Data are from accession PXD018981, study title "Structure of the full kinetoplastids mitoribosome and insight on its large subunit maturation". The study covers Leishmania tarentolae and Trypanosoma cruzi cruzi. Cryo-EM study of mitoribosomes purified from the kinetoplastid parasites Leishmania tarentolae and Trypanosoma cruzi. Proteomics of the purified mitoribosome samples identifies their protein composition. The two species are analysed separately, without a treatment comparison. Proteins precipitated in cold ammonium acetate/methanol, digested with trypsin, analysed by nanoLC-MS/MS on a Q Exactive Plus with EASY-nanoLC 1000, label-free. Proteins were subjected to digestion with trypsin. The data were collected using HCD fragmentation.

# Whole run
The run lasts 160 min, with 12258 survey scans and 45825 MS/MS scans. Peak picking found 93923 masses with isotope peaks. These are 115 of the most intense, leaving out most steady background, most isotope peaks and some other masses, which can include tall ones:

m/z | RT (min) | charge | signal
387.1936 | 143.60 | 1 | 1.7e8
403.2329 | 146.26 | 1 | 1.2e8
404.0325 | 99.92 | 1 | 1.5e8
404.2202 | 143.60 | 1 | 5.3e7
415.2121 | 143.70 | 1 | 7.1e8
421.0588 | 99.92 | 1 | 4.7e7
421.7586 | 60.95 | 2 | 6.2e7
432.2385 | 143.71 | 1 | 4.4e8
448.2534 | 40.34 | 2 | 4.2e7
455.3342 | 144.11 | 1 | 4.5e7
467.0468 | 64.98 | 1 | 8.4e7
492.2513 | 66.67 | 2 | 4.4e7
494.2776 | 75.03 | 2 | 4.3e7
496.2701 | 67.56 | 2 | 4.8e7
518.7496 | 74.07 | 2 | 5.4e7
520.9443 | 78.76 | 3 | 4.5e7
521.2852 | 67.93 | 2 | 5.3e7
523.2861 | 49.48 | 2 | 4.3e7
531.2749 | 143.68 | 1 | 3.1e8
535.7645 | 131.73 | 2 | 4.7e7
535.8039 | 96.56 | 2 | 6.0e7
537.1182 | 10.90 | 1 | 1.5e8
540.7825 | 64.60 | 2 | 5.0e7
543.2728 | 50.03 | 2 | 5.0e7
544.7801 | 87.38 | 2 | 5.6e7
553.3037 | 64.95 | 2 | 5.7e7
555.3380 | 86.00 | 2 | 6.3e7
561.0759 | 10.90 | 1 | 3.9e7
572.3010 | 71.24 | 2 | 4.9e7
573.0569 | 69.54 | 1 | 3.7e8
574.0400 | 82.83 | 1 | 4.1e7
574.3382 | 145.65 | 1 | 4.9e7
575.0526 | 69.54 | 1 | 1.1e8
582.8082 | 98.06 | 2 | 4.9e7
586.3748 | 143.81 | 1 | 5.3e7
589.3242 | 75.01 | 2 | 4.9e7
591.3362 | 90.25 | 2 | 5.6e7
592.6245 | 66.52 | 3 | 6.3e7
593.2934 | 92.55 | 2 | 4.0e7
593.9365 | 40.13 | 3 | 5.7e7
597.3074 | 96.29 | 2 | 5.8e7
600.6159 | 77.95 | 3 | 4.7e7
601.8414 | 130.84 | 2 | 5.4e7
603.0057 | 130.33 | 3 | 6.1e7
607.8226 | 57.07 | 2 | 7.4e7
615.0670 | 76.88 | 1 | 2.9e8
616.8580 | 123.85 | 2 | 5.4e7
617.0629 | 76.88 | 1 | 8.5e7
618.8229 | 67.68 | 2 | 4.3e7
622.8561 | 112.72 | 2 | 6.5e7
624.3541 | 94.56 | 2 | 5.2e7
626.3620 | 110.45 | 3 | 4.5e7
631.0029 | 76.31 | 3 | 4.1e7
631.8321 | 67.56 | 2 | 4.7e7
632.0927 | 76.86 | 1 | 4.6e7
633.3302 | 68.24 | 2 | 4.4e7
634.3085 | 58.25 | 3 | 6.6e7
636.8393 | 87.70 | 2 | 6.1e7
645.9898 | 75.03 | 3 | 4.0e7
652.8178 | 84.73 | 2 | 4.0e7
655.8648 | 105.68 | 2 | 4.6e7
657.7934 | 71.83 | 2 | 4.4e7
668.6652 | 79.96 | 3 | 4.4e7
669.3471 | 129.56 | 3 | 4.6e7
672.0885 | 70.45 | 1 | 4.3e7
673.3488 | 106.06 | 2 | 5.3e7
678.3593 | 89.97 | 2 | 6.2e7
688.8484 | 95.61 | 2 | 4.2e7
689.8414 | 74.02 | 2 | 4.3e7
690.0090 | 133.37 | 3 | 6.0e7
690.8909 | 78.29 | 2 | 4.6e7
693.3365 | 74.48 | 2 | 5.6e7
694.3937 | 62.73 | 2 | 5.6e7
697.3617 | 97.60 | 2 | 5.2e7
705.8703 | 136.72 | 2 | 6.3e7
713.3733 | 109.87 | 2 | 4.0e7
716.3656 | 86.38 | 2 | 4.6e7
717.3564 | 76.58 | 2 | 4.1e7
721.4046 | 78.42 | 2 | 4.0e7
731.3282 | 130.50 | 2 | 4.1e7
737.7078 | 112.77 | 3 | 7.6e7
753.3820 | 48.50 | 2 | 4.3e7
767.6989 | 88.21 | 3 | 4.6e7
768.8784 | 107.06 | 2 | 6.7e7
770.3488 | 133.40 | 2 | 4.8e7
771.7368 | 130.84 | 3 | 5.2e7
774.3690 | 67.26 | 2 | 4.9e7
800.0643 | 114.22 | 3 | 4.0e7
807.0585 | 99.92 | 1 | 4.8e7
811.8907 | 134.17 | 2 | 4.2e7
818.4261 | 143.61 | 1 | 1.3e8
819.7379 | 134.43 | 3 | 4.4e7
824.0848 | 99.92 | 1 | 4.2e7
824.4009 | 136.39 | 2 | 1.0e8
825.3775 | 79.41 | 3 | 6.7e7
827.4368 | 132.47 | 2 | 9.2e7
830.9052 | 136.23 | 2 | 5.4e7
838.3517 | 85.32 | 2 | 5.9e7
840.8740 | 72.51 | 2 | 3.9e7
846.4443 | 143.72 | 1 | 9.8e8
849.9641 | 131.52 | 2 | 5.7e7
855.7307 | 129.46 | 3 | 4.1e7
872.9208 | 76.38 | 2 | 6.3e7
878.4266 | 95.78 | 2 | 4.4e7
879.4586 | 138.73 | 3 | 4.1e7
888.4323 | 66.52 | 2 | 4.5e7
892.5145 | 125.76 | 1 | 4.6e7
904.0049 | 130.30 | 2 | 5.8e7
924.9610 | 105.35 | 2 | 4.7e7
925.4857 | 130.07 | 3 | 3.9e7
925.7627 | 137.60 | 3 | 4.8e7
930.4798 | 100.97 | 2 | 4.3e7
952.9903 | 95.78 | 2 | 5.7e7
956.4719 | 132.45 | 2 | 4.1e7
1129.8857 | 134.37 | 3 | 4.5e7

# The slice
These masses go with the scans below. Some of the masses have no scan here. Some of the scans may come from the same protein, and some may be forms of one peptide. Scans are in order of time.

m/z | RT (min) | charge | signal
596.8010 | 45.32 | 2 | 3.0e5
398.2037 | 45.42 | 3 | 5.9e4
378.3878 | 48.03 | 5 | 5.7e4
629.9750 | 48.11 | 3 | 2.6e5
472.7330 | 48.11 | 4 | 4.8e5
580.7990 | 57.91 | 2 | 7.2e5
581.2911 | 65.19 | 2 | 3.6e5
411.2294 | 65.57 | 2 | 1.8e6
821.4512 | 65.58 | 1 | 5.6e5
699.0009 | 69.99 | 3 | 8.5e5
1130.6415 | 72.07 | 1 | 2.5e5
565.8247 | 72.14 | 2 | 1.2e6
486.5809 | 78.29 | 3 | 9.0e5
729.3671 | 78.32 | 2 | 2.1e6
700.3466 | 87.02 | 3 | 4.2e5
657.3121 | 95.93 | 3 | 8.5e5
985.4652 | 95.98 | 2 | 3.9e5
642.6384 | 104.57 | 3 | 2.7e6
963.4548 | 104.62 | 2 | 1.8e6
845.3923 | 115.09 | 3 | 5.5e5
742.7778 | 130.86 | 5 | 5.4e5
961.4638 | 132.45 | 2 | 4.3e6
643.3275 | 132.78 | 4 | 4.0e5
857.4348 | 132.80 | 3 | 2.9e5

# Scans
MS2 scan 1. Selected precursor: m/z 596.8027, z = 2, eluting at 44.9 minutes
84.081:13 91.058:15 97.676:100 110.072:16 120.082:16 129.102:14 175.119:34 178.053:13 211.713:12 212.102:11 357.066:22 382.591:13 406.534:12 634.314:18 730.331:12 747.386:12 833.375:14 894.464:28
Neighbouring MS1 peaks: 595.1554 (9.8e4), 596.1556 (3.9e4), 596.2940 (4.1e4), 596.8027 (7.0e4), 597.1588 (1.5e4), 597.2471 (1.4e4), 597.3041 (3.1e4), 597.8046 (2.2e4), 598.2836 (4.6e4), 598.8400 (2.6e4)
Interpretation: NPSFISDREK, probability 90%
Source protein: Major vault protein (LtaPh_0500700, A0A640KE01)
What each peak is: 894.464 y7 | 634.314 y5 | 120.082 imm F | 129.102 y1-H2O | 84.081 imm K-NH3 | 747.386 y6 | 212.102 b2

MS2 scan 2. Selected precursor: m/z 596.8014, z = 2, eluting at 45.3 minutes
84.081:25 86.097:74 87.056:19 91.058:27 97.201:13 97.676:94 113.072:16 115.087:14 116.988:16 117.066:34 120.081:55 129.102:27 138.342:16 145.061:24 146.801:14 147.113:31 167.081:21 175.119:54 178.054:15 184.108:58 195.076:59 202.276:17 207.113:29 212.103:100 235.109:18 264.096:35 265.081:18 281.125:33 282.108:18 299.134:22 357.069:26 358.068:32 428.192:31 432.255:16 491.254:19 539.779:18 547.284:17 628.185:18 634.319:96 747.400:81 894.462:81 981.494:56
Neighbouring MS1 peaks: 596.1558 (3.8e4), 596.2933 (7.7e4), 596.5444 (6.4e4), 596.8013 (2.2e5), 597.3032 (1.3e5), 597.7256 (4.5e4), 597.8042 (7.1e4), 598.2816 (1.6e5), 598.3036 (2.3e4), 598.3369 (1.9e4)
Same precursor as scan 1 and at about the same time. Shared peaks include scan 1's b2, y5, y6 and y7.
Interpretation: NPSFISDREK, probability 99%
Source protein: Major vault protein (LtaPh_0500700, A0A640KE01)
What each peak is: 212.103 b2 | 634.319 y5 | 747.400 y6 | 894.462 y7 | 86.097 imm L/I | 195.076 b2-NH3 | 184.108 a2 | 981.494 y8 | 120.081 imm F | 281.125 b3-H2O | 428.192 b4-H2O | 147.113 y1 | 207.113 int SF-CO | 129.102 y1-H2O | 84.081 imm K-NH3 | 299.134 b3 | 87.056 a1 | 491.254 y8^2 | 282.108 b3-NH3 | 539.779 y9^2 | 235.109 int SF | 547.284 y4 | 432.255 y3

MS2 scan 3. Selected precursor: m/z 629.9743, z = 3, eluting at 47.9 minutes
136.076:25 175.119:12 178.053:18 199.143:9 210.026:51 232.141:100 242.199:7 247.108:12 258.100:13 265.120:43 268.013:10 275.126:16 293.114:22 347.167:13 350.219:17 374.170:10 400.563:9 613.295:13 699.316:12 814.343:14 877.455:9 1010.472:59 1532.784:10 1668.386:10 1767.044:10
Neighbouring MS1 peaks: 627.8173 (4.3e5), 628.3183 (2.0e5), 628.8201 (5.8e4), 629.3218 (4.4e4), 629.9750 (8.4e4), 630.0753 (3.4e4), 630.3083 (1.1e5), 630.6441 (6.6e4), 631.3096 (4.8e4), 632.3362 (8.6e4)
Interpretation: EYVVIHHPVDDTGHNR, probability 90%
Source protein: Major vault protein (LtaPh_0500700, A0A640KE01)
What each peak is: 1010.472 y9 | 265.120 a2 | 136.076 imm Y | 293.114 b2 | 350.219 int VIH | 814.343 y7 | 175.119 y1 | 699.316 y6 | 374.170 b3-H2O

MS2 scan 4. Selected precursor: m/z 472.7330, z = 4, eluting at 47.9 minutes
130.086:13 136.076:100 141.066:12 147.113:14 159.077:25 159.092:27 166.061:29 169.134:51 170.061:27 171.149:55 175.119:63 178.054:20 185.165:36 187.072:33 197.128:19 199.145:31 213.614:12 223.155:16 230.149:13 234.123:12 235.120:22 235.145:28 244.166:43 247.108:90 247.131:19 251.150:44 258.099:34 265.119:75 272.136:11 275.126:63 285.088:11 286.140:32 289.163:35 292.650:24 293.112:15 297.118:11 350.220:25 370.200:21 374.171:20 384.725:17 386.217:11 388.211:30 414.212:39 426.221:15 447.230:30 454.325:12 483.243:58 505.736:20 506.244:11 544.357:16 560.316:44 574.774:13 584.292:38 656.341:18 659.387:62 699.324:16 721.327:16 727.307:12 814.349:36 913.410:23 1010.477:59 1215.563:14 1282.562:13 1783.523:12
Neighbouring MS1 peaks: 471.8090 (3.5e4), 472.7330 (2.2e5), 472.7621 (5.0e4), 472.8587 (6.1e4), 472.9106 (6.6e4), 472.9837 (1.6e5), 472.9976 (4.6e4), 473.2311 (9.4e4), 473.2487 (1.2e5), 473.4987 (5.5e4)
The same neutral mass as scan 3, in a different charge state and at about the same time. The peaks in common include scan 3's b2, y1, y6, y7 and y9.
Interpretation: EYVVIHHPVDDTGHNR, probability 99%
Source protein: Major vault protein (LtaPh_0500700, A0A640KE01)
What each peak is: 136.076 imm Y | 265.119 a2 | 175.119 y1 | 1010.477 y9 | 483.243 y4 | 584.292 y5 | 814.349 y7 | 289.163 y2 | 388.211 int IHH | 350.220 int VIH | 292.650 y5^2 | 913.410 y8 | 505.736 y9^2 | 374.171 b3-H2O | 699.324 y6 | 426.221 y3 | 293.112 b2 | 213.614 y3^2 | 272.136 y2-NH3

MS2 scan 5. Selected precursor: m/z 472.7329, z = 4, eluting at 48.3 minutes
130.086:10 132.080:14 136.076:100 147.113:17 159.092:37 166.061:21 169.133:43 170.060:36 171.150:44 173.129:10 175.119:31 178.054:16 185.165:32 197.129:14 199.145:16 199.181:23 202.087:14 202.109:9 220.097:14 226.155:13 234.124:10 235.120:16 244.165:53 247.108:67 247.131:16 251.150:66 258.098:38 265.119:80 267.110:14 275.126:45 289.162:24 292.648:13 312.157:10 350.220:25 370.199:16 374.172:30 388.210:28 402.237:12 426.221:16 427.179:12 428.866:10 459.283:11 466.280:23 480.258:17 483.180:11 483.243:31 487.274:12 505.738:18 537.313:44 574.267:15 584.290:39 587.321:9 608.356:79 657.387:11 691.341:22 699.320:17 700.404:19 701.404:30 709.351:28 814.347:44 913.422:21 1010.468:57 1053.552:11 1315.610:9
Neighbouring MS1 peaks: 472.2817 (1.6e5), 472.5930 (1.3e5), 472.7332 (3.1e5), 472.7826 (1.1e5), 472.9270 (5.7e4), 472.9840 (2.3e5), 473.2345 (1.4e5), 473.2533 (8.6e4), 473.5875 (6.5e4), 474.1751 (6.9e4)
Same precursor as scan 4 and at about the same time. Recurring here: scan 4's y4, y5, y5^2, y6, y7, y8, y9 and y9^2.
Interpretation: EYVVIHHPVDDTGHNR, probability 99%
Source protein: Major vault protein (LtaPh_0500700, A0A640KE01)
What each peak is: 136.076 imm Y | 265.119 a2 | 1010.468 y9 | 814.347 y7 | 584.290 y5 | 483.243 y4 | 175.119 y1 | 374.172 b3-H2O | 388.210 int IHH | 350.220 int VIH | 289.162 y2 | 913.422 y8 | 505.738 y9^2 | 699.320 y6 | 426.221 y3 | 574.267 y10^2 | 292.648 y5^2 | 428.866 y11^3 | 312.157 int PVD
Likely co-fragmented peptide: ILHEDTVAAYRK, charge 3, m/z 472.59; its peaks: 147.113 y1 | 466.280 y3 | 537.313 y4 | 608.356 y5 | 709.351 b6

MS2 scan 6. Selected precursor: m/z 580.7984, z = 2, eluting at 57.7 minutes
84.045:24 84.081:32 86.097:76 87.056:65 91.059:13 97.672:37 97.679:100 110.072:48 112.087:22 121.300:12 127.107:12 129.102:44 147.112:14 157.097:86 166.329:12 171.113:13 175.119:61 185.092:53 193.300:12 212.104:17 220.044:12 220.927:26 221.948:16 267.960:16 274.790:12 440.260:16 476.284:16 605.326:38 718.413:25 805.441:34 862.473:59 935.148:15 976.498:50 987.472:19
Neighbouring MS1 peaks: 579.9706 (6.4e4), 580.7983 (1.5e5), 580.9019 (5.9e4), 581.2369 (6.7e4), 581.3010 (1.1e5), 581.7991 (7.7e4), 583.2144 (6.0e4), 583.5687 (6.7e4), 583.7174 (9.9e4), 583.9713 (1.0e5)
Interpretation: SPNGSIETSLR, probability 99%
Source protein: Major vault protein (LtaPh_0500700, A0A640KE01)
What each peak is: 157.097 a2 | 86.097 imm L/I | 87.056 imm N | 175.119 y1 | 862.473 y8 | 185.092 b2 | 976.498 y9 | 605.326 y5 | 805.441 y7 | 718.413 y6 | 84.045 imm E-H2O | 112.087 imm R-NH3 | 212.104 int PN | 476.284 y4

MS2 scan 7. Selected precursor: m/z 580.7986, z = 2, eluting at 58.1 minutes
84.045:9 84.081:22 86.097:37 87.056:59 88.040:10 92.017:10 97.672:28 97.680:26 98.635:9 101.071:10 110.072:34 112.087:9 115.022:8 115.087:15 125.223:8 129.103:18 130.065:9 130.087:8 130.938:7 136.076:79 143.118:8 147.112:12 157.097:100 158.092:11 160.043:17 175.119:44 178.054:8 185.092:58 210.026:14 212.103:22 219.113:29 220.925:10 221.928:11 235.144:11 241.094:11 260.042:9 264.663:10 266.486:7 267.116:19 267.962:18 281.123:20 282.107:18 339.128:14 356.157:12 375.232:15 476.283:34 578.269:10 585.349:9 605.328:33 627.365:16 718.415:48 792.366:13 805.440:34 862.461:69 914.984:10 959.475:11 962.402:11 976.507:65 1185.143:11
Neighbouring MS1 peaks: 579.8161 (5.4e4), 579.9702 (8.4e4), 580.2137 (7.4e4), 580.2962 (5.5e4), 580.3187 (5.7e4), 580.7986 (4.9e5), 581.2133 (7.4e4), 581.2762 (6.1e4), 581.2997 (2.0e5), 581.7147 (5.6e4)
Same precursor as scan 6 and at about the same time. The peaks in common include scan 6's b2, y1, y4, y5, y6, y7, y8 and y9.
Interpretation: SPNGSIETSLR, probability 99%
Source protein: Major vault protein (LtaPh_0500700, A0A640KE01)
What each peak is: 157.097 a2 | 862.461 y8 | 976.507 y9 | 87.056 imm N | 185.092 b2 | 718.415 y6 | 175.119 y1 | 86.097 imm L/I | 476.283 y4 | 805.440 y7 | 605.328 y5 | 212.103 int PN | 281.123 b3-H2O | 282.107 b3-NH3 | 375.232 y3 | 339.128 b4-NH3 | 356.157 b4 | 158.092 y1-NH3 | 959.475 y9-NH3 | 112.087 imm R-NH3 | 84.045 imm E-H2O

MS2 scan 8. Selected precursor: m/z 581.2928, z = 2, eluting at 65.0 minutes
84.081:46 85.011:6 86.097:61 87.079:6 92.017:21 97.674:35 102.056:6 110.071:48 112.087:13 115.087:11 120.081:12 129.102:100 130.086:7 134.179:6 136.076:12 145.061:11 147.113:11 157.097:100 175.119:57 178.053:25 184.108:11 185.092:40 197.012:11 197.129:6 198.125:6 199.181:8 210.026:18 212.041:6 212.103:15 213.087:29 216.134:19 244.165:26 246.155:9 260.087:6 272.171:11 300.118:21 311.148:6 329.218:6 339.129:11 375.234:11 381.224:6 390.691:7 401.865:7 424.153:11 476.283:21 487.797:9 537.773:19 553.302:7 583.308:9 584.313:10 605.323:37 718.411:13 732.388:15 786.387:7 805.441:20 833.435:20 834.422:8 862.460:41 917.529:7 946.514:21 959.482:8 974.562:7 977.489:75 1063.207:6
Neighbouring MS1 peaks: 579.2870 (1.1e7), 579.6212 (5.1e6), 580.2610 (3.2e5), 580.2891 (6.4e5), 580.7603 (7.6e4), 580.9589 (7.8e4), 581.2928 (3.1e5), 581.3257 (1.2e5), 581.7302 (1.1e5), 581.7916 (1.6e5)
Compared with scan 7, the neutral mass is about 0.99 Da heavier. Recurring here: that scan's b2, y1, y3, y4, y5, y6, y7 and y8. Shifted by that mass: that scan's y9 to 977.489.
Interpretation: SPN[+0.9840]GSIETSLR, probability 99%
Source protein: Major vault protein (LtaPh_0500700, A0A640KE01)
What each peak is: 157.097 a2 | 977.489 y9 | 86.097 imm L/I | 175.119 y1 | 862.460 y8 | 185.092 b2 | 605.323 y5 | 213.087 int PN[+0.9840] | 476.283 y4 | 300.118 b3 | 805.441 y7 | 537.773 y10^2 | 112.087 imm R-NH3 | 718.411 y6 | 339.129 b4-H2O | 375.234 y3 | 145.061 int GS | 959.482 y9-H2O | 102.056 imm E | 260.087 int N[+0.9840]GS

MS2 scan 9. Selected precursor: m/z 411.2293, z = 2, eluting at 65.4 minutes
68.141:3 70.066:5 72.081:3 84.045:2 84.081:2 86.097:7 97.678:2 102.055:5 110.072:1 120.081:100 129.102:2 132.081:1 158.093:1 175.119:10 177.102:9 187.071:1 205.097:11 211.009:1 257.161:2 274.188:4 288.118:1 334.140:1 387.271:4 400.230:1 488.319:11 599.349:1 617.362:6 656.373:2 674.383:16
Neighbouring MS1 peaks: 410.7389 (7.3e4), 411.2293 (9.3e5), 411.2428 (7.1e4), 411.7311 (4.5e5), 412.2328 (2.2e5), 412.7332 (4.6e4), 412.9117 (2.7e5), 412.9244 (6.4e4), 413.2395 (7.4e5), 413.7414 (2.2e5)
Interpretation: FGETLVR, probability 99%
Source protein: Major vault protein (LtaPh_0500700, A0A640KE01)
What each peak is: 120.081 imm F | 674.383 y6 | 205.097 b2 | 488.319 y4 | 175.119 y1 | 177.102 a2 | 86.097 imm L/I | 617.362 y5 | 102.055 imm E | 387.271 y3 | 274.188 y2 | 72.081 imm V | 656.373 y6-H2O | 257.161 y2-NH3 | 84.045 imm E-H2O | 288.118 int GET | 599.349 y5-H2O | 334.140 b3 | 158.093 y1-NH3 | 187.071 int GE

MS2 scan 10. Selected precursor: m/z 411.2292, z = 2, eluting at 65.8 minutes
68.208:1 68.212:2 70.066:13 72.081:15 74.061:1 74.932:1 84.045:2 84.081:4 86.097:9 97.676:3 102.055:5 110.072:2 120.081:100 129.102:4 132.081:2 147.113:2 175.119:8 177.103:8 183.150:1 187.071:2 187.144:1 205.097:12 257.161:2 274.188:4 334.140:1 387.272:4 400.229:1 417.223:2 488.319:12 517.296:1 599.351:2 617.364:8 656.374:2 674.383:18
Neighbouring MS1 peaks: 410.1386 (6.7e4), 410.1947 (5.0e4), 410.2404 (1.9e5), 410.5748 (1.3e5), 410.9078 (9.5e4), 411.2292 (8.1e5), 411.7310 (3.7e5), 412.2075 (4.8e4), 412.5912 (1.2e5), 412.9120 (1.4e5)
Same precursor as scan 9 and at about the same time. Recurring here: scan 9's b2, b3, y1, y2, y3, y4, y5 and y6.
Interpretation: FGETLVR, probability 99%
Source protein: Major vault protein (LtaPh_0500700, A0A640KE01)
What each peak is: 120.081 imm F | 674.383 y6 | 72.081 imm V | 205.097 b2 | 488.319 y4 | 86.097 imm L/I | 175.119 y1 | 177.103 a2 | 617.364 y5 | 102.055 imm E | 387.272 y3 | 274.188 y2 | 656.374 y6-H2O | 84.045 imm E-H2O | 187.071 int GE | 257.161 y2-NH3 | 599.351 y5-H2O | 334.140 b3 | 74.061 imm T

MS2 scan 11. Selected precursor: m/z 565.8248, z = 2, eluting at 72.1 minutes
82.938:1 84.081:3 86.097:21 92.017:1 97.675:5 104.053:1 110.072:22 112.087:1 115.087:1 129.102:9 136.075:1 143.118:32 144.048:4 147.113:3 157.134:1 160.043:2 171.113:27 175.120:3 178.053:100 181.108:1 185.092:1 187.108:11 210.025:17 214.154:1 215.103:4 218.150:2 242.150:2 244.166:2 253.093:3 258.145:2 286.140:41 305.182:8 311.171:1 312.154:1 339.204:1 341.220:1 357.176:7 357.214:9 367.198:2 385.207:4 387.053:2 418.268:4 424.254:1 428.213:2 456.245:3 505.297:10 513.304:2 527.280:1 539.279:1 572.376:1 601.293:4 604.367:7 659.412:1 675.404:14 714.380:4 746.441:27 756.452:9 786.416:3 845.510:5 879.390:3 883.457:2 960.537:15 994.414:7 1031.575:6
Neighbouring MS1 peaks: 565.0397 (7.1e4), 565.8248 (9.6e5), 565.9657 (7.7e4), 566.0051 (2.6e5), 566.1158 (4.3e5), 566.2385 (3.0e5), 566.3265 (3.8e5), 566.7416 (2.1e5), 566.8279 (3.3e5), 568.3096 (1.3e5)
Interpretation: VADVAAVSLSAK, probability 99%
Source protein: Major vault protein (LtaPh_0500700, A0A640KE01)
What each peak is: 286.140 b3 | 143.118 a2 | 746.441 y8 | 171.113 b2 | 86.097 imm L/I | 960.537 y10 | 675.404 y7 | 187.108 int VS | 505.297 y5 | 129.102 y1-H2O | 357.214 a4 | 305.182 y3 | 604.367 y6 | 357.176 int ADVA | 1031.575 y11 | 845.510 y9 | 418.268 y4 | 385.207 b4 | 215.103 int DV | 84.081 imm K-NH3 | 147.113 y1 | 456.245 b5 | 242.150 int VAA | 218.150 y2 | 258.145 a3 | 367.198 b4-H2O | 527.280 b6 | 341.220 int VAAV

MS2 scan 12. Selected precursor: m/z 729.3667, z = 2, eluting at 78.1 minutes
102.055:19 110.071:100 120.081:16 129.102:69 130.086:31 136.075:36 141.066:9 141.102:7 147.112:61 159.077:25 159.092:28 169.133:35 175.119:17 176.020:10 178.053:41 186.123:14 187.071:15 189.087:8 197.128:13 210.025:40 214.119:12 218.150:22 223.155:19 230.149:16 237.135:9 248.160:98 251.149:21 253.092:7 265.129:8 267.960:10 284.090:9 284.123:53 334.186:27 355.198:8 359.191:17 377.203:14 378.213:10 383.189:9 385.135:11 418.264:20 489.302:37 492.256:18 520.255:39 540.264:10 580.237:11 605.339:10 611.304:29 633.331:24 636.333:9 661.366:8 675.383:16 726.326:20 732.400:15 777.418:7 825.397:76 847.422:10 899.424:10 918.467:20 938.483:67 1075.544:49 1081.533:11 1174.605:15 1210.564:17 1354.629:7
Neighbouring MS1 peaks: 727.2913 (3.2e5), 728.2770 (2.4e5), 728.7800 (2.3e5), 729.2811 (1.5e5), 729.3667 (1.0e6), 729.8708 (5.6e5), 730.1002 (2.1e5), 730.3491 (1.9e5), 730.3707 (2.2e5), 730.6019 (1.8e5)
Interpretation: DAPVHIVDAYETK, probability 99%
Source protein: Major vault protein (LtaPh_0500700, A0A640KE01)
What each peak is: 110.071 imm H | 248.160 y2 | 825.397 y7 | 129.102 y1-H2O | 938.483 y8 | 147.112 y1 | 284.123 b3 | 1075.544 y9 | 520.255 b5 | 136.075 imm Y | 169.133 int PV-CO | 130.086 y1-NH3 | 611.304 y5 | 334.186 int PVH | 159.077 a2 | 633.331 b6 | 251.149 int HI | 726.326 y6 | 918.467 b9 | 102.055 imm E | 223.155 int HI-CO | 492.256 a5 | 1210.564 b11 | 359.191 y3-H2O | 230.149 y2-H2O | 1174.605 y10 | 732.400 b7 | 187.071 b2 | 377.203 y3 | 197.128 int PV | 1081.533 b10 | 847.422 b8 | 605.339 a6 | 540.264 y4 | 383.189 b4 | 636.333 y11^2 | 237.135 int VH | 661.366 int PVHIVD | 355.198 a4

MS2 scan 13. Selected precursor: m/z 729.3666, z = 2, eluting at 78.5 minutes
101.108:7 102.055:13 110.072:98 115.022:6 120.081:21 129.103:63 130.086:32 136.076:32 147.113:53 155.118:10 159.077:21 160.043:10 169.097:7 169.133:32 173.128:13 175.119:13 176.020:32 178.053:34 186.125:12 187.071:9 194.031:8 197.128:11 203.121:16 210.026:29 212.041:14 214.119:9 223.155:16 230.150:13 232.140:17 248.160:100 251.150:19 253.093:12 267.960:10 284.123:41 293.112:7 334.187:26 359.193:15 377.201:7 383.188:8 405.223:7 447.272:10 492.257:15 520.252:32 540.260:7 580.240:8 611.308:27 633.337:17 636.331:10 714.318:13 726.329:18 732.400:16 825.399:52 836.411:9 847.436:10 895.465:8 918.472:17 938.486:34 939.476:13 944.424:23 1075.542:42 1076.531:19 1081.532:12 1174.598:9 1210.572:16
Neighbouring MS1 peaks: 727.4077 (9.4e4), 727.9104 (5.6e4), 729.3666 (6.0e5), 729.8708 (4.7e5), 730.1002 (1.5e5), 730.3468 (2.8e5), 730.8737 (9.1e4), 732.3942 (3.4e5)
The same precursor as scan 12 and at about the same time. The peaks in common include scan 12's y4, y5, y6, y7, y8, y9, y10 and y11^2.
Interpretation: DAPVHIVDAYETK, probability 99%
Source protein: Major vault protein (LtaPh_0500700, A0A640KE01)
What each peak is: 248.160 y2 | 110.072 imm H | 129.103 y1-H2O | 147.113 y1 | 825.399 y7 | 1075.542 y9 | 284.123 b3 | 938.486 y8 | 136.076 imm Y | 169.133 int PV-CO | 520.252 b5 | 130.086 y1-NH3 | 611.308 y5 | 334.187 int PVH | 159.077 a2 | 251.150 int HI | 726.329 y6 | 918.472 b9 | 633.337 b6 | 732.400 b7 | 1210.572 b11 | 223.155 int HI-CO | 492.257 a5 | 359.193 y3-H2O | 102.055 imm E | 230.150 y2-H2O | 1081.532 b10 | 197.128 int PV | 847.436 b8 | 636.331 y11^2 | 447.272 int PVHI | 187.071 b2 | 1174.598 y10 | 383.188 b4 | 169.097 int AP | 377.201 y3 | 540.260 y4 | 101.108 imm K | 405.223 int APVH | 293.112 int YE

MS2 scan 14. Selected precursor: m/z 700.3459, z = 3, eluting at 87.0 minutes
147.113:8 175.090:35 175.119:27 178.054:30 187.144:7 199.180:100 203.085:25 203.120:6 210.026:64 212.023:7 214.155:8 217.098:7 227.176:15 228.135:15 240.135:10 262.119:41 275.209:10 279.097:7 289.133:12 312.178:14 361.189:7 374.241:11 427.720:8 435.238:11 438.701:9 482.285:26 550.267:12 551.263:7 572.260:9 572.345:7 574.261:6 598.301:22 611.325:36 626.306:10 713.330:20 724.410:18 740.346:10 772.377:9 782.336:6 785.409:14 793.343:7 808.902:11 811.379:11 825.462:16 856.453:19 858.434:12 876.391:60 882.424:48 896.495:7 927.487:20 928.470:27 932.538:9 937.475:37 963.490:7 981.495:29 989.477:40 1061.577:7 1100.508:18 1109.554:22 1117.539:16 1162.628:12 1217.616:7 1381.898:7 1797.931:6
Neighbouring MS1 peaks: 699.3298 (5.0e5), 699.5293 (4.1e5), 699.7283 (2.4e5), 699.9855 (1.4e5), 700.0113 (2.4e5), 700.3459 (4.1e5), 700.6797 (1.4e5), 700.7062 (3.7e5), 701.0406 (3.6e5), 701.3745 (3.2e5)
Interpretation: FNVQHNAAVQIYDYC[+57.0215]KK with an M+1 precursor, probability 99%
Source protein: Major vault protein (LtaPh_0500700, A0A640KE01)
What each peak is: 876.391 y6 | 882.424 b8 | 262.119 b2 | 989.477 y7 | 981.495 b9 | 1109.554 b10 | 598.301 y4 | 713.330 y5 | 1100.508 y8-NH3 | 1117.539 y8 | 550.267 y8-H2O^2 | 811.379 b7 | 435.238 y3 | 740.346 b6 | 275.209 y2 | 626.306 b5 | 438.701 y6^2 | 147.113 y1 | 361.189 b3 | 963.490 b9-H2O

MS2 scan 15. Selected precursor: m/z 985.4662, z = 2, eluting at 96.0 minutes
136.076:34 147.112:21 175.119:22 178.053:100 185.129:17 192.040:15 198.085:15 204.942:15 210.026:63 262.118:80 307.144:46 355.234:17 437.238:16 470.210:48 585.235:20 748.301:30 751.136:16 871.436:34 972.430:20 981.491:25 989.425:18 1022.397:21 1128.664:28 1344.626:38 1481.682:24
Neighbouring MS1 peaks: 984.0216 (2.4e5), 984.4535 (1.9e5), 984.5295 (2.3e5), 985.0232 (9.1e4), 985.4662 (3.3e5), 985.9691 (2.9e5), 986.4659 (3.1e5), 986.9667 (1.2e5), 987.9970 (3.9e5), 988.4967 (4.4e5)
Interpretation: FNVQHNAAVQIYDYC[+57.0215]K, probability 99%
Source protein: Major vault protein (LtaPh_0500700, A0A640KE01)
What each peak is: 262.118 b2 | 470.210 y3 | 307.144 y2 | 1344.626 y11 | 136.076 imm Y | 748.301 y5 | 981.491 b9 | 1481.682 y12 | 147.112 y1 | 585.235 y4

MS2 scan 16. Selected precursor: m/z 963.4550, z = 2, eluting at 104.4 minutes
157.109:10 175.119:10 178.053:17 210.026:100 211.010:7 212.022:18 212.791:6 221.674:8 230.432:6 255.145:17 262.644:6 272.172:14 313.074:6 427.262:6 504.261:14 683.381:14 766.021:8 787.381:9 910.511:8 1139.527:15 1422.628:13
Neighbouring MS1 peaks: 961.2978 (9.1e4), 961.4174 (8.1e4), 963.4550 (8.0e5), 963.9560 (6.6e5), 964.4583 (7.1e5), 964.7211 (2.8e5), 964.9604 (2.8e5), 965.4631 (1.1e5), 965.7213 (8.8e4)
Interpretation: RGEC[+57.0215]TFFLQPGETMPR, probability 90%
Source protein: Major vault protein (LtaPh_0500700, A0A640KE01)
What each peak is: 255.145 y2-NH3 | 1139.527 b9 | 272.172 y2 | 504.261 y4 | 1422.628 b12 | 157.109 y1-H2O | 175.119 y1 | 787.381 y7

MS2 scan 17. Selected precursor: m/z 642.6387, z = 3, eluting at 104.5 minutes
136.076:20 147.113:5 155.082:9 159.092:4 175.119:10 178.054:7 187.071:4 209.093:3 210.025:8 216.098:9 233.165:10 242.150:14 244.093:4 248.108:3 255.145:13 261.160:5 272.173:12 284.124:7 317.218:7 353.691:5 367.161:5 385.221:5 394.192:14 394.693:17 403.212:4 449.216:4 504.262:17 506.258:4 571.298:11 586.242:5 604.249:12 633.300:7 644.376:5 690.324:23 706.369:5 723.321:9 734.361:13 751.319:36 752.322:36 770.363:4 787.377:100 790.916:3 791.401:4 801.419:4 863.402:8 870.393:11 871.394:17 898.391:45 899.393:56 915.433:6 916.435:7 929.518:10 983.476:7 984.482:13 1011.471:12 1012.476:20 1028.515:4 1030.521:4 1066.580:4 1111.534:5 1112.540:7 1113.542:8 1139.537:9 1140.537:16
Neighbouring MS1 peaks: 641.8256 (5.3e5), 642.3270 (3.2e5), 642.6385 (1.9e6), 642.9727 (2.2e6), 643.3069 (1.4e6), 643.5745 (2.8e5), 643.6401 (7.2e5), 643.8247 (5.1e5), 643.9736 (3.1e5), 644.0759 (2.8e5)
Same neutral mass as scan 16, at another charge and at about the same time. Shared peaks include scan 16's b9, y1, y2, y4 and y7.
Interpretation: RGEC[+57.0215]TFFLQPGETMPR, probability 99%
Source protein: Major vault protein (LtaPh_0500700, A0A640KE01)
What each peak is: 787.377 y7 | 898.391 b7 | 751.319 b6 | 690.324 y6 | 504.262 y4 | 242.150 int LQ | 394.192 y7^2 | 255.145 y2-NH3 | 604.249 b5 | 272.173 y2 | 1011.471 b8 | 870.393 a7 | 233.165 int FL-CO | 175.119 y1 | 155.082 int PG | 723.321 a6 | 1139.537 b9 | 1113.542 a9 2nd isotope | 633.300 y5 | 1112.540 a9 isotope | 983.476 a8 | 284.124 int PGE | 915.433 y8 | 261.160 int FL | 1111.534 a9 | 367.161 b6-H2O^2 | 586.242 b5-H2O | 403.212 y3 | 1028.515 y9 | 506.258 y9-NH3^2 | 449.216 y8-H2O^2 | 770.363 y7-NH3 | 187.071 int GE

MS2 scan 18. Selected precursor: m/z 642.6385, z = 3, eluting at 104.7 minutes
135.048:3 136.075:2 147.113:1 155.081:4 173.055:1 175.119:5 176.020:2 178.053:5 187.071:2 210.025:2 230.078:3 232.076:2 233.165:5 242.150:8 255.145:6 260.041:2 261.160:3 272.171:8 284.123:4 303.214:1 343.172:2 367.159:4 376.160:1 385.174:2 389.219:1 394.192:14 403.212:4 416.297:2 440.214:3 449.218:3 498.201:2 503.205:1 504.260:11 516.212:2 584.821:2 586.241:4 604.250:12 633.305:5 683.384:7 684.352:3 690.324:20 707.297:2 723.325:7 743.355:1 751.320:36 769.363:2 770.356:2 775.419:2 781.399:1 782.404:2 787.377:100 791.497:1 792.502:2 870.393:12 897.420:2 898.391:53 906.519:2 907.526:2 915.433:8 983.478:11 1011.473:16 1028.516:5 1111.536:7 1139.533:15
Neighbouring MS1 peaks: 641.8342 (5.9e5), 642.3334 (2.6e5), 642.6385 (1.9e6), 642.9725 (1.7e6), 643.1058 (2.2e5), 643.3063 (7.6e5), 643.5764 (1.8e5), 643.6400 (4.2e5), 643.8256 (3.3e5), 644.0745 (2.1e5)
Same precursor as scan 17 and at about the same time. Shared peaks include scan 17's y3, y4, y5, y6, y7, y7^2, y8 and y9.
Interpretation: RGEC[+57.0215]TFFLQPGETMPR, probability 99%
Source protein: Major vault protein (LtaPh_0500700, A0A640KE01)
What each peak is: 787.377 y7 | 898.391 b7 | 751.320 b6 | 690.324 y6 | 1011.473 b8 | 1139.533 b9 | 394.192 y7^2 | 604.250 b5 | 870.393 a7 | 504.260 y4 | 983.478 a8 | 272.171 y2 | 915.433 y8 | 242.150 int LQ | 1111.536 a9 | 723.325 a6 | 255.145 y2-NH3 | 233.165 int FL-CO | 175.119 y1 | 633.305 y5 | 1028.516 y9 | 155.081 int PG | 586.241 b5-H2O | 367.159 b6-H2O^2 | 284.123 int PGE | 403.212 y3 | 449.218 y8-H2O^2 | 261.160 int FL | 385.174 int PGET | 897.420 y8-H2O | 187.071 int GE | 343.172 b3 | 516.212 int PGETM | 769.363 y7-H2O | 770.356 y7-NH3 | 376.160 b6^2 | 503.205 b4 | 389.219 int FLQ

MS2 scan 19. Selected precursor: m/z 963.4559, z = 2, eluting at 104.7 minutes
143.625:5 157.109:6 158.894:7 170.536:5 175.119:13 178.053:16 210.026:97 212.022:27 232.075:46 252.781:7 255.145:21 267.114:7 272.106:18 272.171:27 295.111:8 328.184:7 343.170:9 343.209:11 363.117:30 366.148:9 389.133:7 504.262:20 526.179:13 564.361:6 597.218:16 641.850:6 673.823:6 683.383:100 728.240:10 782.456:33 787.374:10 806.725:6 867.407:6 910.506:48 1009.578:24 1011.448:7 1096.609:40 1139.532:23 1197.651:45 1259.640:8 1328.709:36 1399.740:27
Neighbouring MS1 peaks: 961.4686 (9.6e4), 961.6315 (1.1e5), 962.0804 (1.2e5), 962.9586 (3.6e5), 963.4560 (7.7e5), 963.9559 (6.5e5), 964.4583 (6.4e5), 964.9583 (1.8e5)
Same precursor as scan 16 and at about the same time. Recurring here: scan 16's b9, y1, y2, y4 and y7.
Interpretation: RGEC[+57.0215]TFFLQPGETMPR, probability 90%
Source protein: Major vault protein (LtaPh_0500700, A0A640KE01)
What each peak is: 272.171 y2 | 1139.532 b9 | 255.145 y2-NH3 | 504.262 y4 | 175.119 y1 | 787.374 y7 | 343.170 b3 | 157.109 y1-H2O
Likely co-fragmented peptide: AC[+57.0215]MYAMTSVQVPATAAPR, charge 2, m/z 962.96; its peaks: 232.075 b2 | 343.209 y3 | 363.117 b3 | 526.179 b4 | 597.218 b5 | 683.383 y7 | 782.456 y8 | 910.506 y9 | 1009.578 y10 | 1096.609 y11 | 1197.651 y12 | 1399.740 y14

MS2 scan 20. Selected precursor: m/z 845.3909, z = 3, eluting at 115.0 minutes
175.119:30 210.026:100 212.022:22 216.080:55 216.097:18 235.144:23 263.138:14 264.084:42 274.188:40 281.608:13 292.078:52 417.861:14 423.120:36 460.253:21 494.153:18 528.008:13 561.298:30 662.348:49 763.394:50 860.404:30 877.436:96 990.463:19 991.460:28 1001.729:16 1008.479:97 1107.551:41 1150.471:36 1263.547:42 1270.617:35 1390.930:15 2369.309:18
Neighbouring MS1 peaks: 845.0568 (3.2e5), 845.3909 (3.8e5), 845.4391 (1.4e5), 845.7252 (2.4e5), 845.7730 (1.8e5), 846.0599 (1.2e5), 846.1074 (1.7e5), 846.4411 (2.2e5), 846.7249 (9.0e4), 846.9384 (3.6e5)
Interpretation: C[+57.0215]MMALDKNEGIYVMNTTTGEVR with an M+1 precursor, probability 99%
Source protein: Major vault protein (LtaPh_0500700, A0A640KE01)
What each peak is: 1008.479 y9 | 877.436 y8 | 292.078 b2 | 763.394 y7 | 662.348 y6 | 1263.547 b11 | 264.084 a2 | 1107.551 y10 | 274.188 y2 | 1150.471 b10 | 423.120 b3 | 1270.617 y11 | 860.404 y8-NH3 | 561.298 y5 | 175.119 y1 | 991.460 y9-NH3 | 235.144 int YV-CO | 460.253 y4 | 990.463 y9-H2O | 494.153 b4 | 216.097 int NT | 263.138 int YV

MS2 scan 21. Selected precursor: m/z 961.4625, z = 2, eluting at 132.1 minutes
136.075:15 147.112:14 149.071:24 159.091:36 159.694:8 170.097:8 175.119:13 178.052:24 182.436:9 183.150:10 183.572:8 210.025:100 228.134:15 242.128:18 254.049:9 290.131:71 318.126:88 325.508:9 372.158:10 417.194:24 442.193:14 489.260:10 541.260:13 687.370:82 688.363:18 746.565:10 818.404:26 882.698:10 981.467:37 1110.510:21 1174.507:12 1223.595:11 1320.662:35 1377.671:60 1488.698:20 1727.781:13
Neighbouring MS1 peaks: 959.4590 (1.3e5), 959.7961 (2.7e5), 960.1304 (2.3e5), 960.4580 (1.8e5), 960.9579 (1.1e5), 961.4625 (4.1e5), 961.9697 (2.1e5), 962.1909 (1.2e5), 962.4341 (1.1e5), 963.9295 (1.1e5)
Interpretation: WMVQGPLEYMPTNEVK, probability 99%
Source protein: Major vault protein (LtaPh_0500700, A0A640KE01)
What each peak is: 318.126 b2 | 687.370 y6 | 290.131 a2 | 1377.671 y12 | 981.467 y8 | 159.091 imm W | 818.404 y7 | 417.194 b3 | 1110.510 y9 | 1488.698 y13-NH3 | 136.075 imm Y | 228.134 int VQ | 147.112 y1 | 442.193 int PTNE | 541.260 int PTNEV | 1223.595 y10 | 489.260 y4

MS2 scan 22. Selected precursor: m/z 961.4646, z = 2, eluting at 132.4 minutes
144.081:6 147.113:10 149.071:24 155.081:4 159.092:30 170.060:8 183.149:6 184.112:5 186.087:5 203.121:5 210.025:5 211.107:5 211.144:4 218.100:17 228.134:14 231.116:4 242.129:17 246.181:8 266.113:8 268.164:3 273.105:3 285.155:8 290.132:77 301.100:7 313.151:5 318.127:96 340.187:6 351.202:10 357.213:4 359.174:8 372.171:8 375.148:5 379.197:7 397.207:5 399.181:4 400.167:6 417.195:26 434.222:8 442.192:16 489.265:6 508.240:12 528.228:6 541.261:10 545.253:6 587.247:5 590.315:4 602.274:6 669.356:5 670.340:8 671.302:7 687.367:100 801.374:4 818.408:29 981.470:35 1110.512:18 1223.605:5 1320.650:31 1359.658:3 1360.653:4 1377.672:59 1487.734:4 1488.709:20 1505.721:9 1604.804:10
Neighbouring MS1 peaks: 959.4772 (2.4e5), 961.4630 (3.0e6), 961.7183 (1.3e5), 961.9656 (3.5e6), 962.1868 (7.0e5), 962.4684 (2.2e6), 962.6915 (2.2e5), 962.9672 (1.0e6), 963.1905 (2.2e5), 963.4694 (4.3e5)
The same precursor as scan 21 and at about the same time. Recurring here: scan 21's y1, y4, y6, y7, y8, y9, y10 and y12.
Interpretation: WMVQGPLEYMPTNEVK, probability 99%
Source protein: Major vault protein (LtaPh_0500700, A0A640KE01)
What each peak is: 687.367 y6 | 318.127 b2 | 290.132 a2 | 1377.672 y12 | 981.470 y8 | 1320.650 y11 | 159.092 imm W | 818.408 y7 | 417.195 b3 | 1488.709 y13-NH3 | 1110.512 y9 | 442.192 int PTNE | 228.134 int VQ | 147.113 y1 | 541.261 int PTNEV | 1604.804 y14 | 1505.721 y13 | 285.155 int VQG | 670.340 y6-NH3 | 246.181 y2 | 359.174 int MVQ | 489.265 y4 | 528.228 b4-NH3 | 545.253 b4 | 183.149 int PL-CO | 340.187 int PLE | 602.274 b5 | 203.121 int MV-CO | 1223.605 y10 | 669.356 y6-H2O | 397.207 int GPLE | 186.087 int QG | 313.151 int PTN | 231.116 int MV | 211.144 int PL | 155.081 int GP | 801.374 y7-NH3 | 357.213 y3-H2O | 590.315 y5 | 1360.653 y12-NH3 | 399.181 b3-H2O | 1359.658 y12-H2O | 268.164 int GPL

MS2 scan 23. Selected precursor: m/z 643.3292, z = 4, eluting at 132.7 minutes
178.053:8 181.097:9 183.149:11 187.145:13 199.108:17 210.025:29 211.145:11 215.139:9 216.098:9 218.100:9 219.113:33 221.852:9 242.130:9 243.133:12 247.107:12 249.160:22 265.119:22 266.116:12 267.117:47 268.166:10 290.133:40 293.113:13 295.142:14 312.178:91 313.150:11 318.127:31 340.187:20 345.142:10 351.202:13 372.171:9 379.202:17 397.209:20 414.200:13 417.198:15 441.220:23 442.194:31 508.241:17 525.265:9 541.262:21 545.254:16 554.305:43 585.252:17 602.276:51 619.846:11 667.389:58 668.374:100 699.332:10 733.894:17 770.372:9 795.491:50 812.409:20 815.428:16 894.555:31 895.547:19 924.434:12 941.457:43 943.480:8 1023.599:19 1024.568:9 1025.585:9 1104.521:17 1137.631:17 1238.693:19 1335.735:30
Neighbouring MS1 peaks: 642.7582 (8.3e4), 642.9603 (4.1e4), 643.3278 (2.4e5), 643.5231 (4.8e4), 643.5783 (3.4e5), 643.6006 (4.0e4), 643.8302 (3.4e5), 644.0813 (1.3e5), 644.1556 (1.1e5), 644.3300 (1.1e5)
Against scan 22, the neutral mass is about 648.37 Da heavier. The peaks in common include scan 22's b2, b3, b4 and b5. Shifted by that mass: scan 22's y1 to 795.491 (y6 here), y2 to 894.555 (y7 here), y4 to 1137.631 (y9 here), y5 to 1238.693 (y10 here), y6 to 1335.735 (y11 here).
Interpretation: WMVQGPLEYMPTNEVKLLEHR, probability 99%
Source protein: Major vault protein (LtaPh_0500700, A0A640KE01)
What each peak is: 668.374 y11^2 | 312.178 y2 | 667.389 y5 | 602.276 b5 | 795.491 y6 | 941.457 b8 | 554.305 y4 | 290.133 a2 | 894.555 y7 | 442.194 int PTNE | 318.127 b2 | 1335.735 y11 | 441.220 y3 | 265.119 int EY-CO | 541.262 int PTNEV | 340.187 int PLE | 397.209 int GPLE | 812.409 b7 | 1023.599 y8 | 1238.693 y10 | 1137.631 y9 | 1104.521 b9 | 585.252 b5-NH3 | 199.108 int PT | 733.894 y12^2 | 815.428 y13^2 | 545.254 b4 | 417.198 b3 | 295.142 int PTN-H2O | 293.113 int EY | 924.434 b8-NH3 | 243.133 int LE | 183.149 int PL-CO | 211.145 int PL | 313.150 int PTN | 619.846 y10^2 | 345.142 int TNE | 699.332 b6 | 268.166 int GPL | 216.098 int TN | 181.097 int PT-H2O | 215.139 int LE-CO

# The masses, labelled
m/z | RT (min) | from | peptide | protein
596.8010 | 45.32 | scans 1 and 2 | NPSFISDREK | Major vault protein (A0A640KE01)
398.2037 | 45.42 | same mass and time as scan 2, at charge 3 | NPSFISDREK | Major vault protein (A0A640KE01)
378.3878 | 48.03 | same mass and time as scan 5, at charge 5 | EYVVIHHPVDDTGHNR | Major vault protein (A0A640KE01)
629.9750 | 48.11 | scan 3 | EYVVIHHPVDDTGHNR | Major vault protein (A0A640KE01)
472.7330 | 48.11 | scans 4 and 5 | EYVVIHHPVDDTGHNR | Major vault protein (A0A640KE01)
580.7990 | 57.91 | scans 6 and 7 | SPNGSIETSLR | Major vault protein (A0A640KE01)
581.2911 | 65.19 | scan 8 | SPN[+0.9840]GSIETSLR | Major vault protein (A0A640KE01)
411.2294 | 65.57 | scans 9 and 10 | FGETLVR | Major vault protein (A0A640KE01)
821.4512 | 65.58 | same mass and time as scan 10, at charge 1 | FGETLVR | Major vault protein (A0A640KE01)
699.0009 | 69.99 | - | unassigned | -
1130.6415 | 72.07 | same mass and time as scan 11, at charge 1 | VADVAAVSLSAK | Major vault protein (A0A640KE01)
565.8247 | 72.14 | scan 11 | VADVAAVSLSAK | Major vault protein (A0A640KE01)
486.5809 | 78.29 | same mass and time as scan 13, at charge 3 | DAPVHIVDAYETK | Major vault protein (A0A640KE01)
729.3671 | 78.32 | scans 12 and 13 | DAPVHIVDAYETK | Major vault protein (A0A640KE01)
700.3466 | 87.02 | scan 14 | FNVQHNAAVQIYDYC[+57.0215]KK with an M+1 precursor | Major vault protein (A0A640KE01)
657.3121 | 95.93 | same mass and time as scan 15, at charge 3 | FNVQHNAAVQIYDYC[+57.0215]K | Major vault protein (A0A640KE01)
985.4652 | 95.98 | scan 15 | FNVQHNAAVQIYDYC[+57.0215]K | Major vault protein (A0A640KE01)
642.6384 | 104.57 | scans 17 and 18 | RGEC[+57.0215]TFFLQPGETMPR | Major vault protein (A0A640KE01)
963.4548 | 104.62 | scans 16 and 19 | RGEC[+57.0215]TFFLQPGETMPR | Major vault protein (A0A640KE01)
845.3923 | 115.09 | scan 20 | C[+57.0215]MMALDKNEGIYVMNTTTGEVR with an M+1 precursor | Major vault protein (A0A640KE01)
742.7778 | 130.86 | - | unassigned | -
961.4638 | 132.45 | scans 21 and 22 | WMVQGPLEYMPTNEVK | Major vault protein (A0A640KE01)
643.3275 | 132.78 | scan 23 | WMVQGPLEYMPTNEVKLLEHR | Major vault protein (A0A640KE01)
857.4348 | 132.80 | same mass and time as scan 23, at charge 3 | WMVQGPLEYMPTNEVKLLEHR | Major vault protein (A0A640KE01)

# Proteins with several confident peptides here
- Scans 1, 2, 3, 4, 5, 6, 7, 8, 9, 10, 11, 12, 13, 14, 15, 16, 17, 18, 19, 20, 21, 22 and 23: 12 peptides of Major vault protein (LtaPh_0500700, A0A640KE01). These scans cover residues 256-319, 354-396, 426-446 and 452-468 of its 833 residues.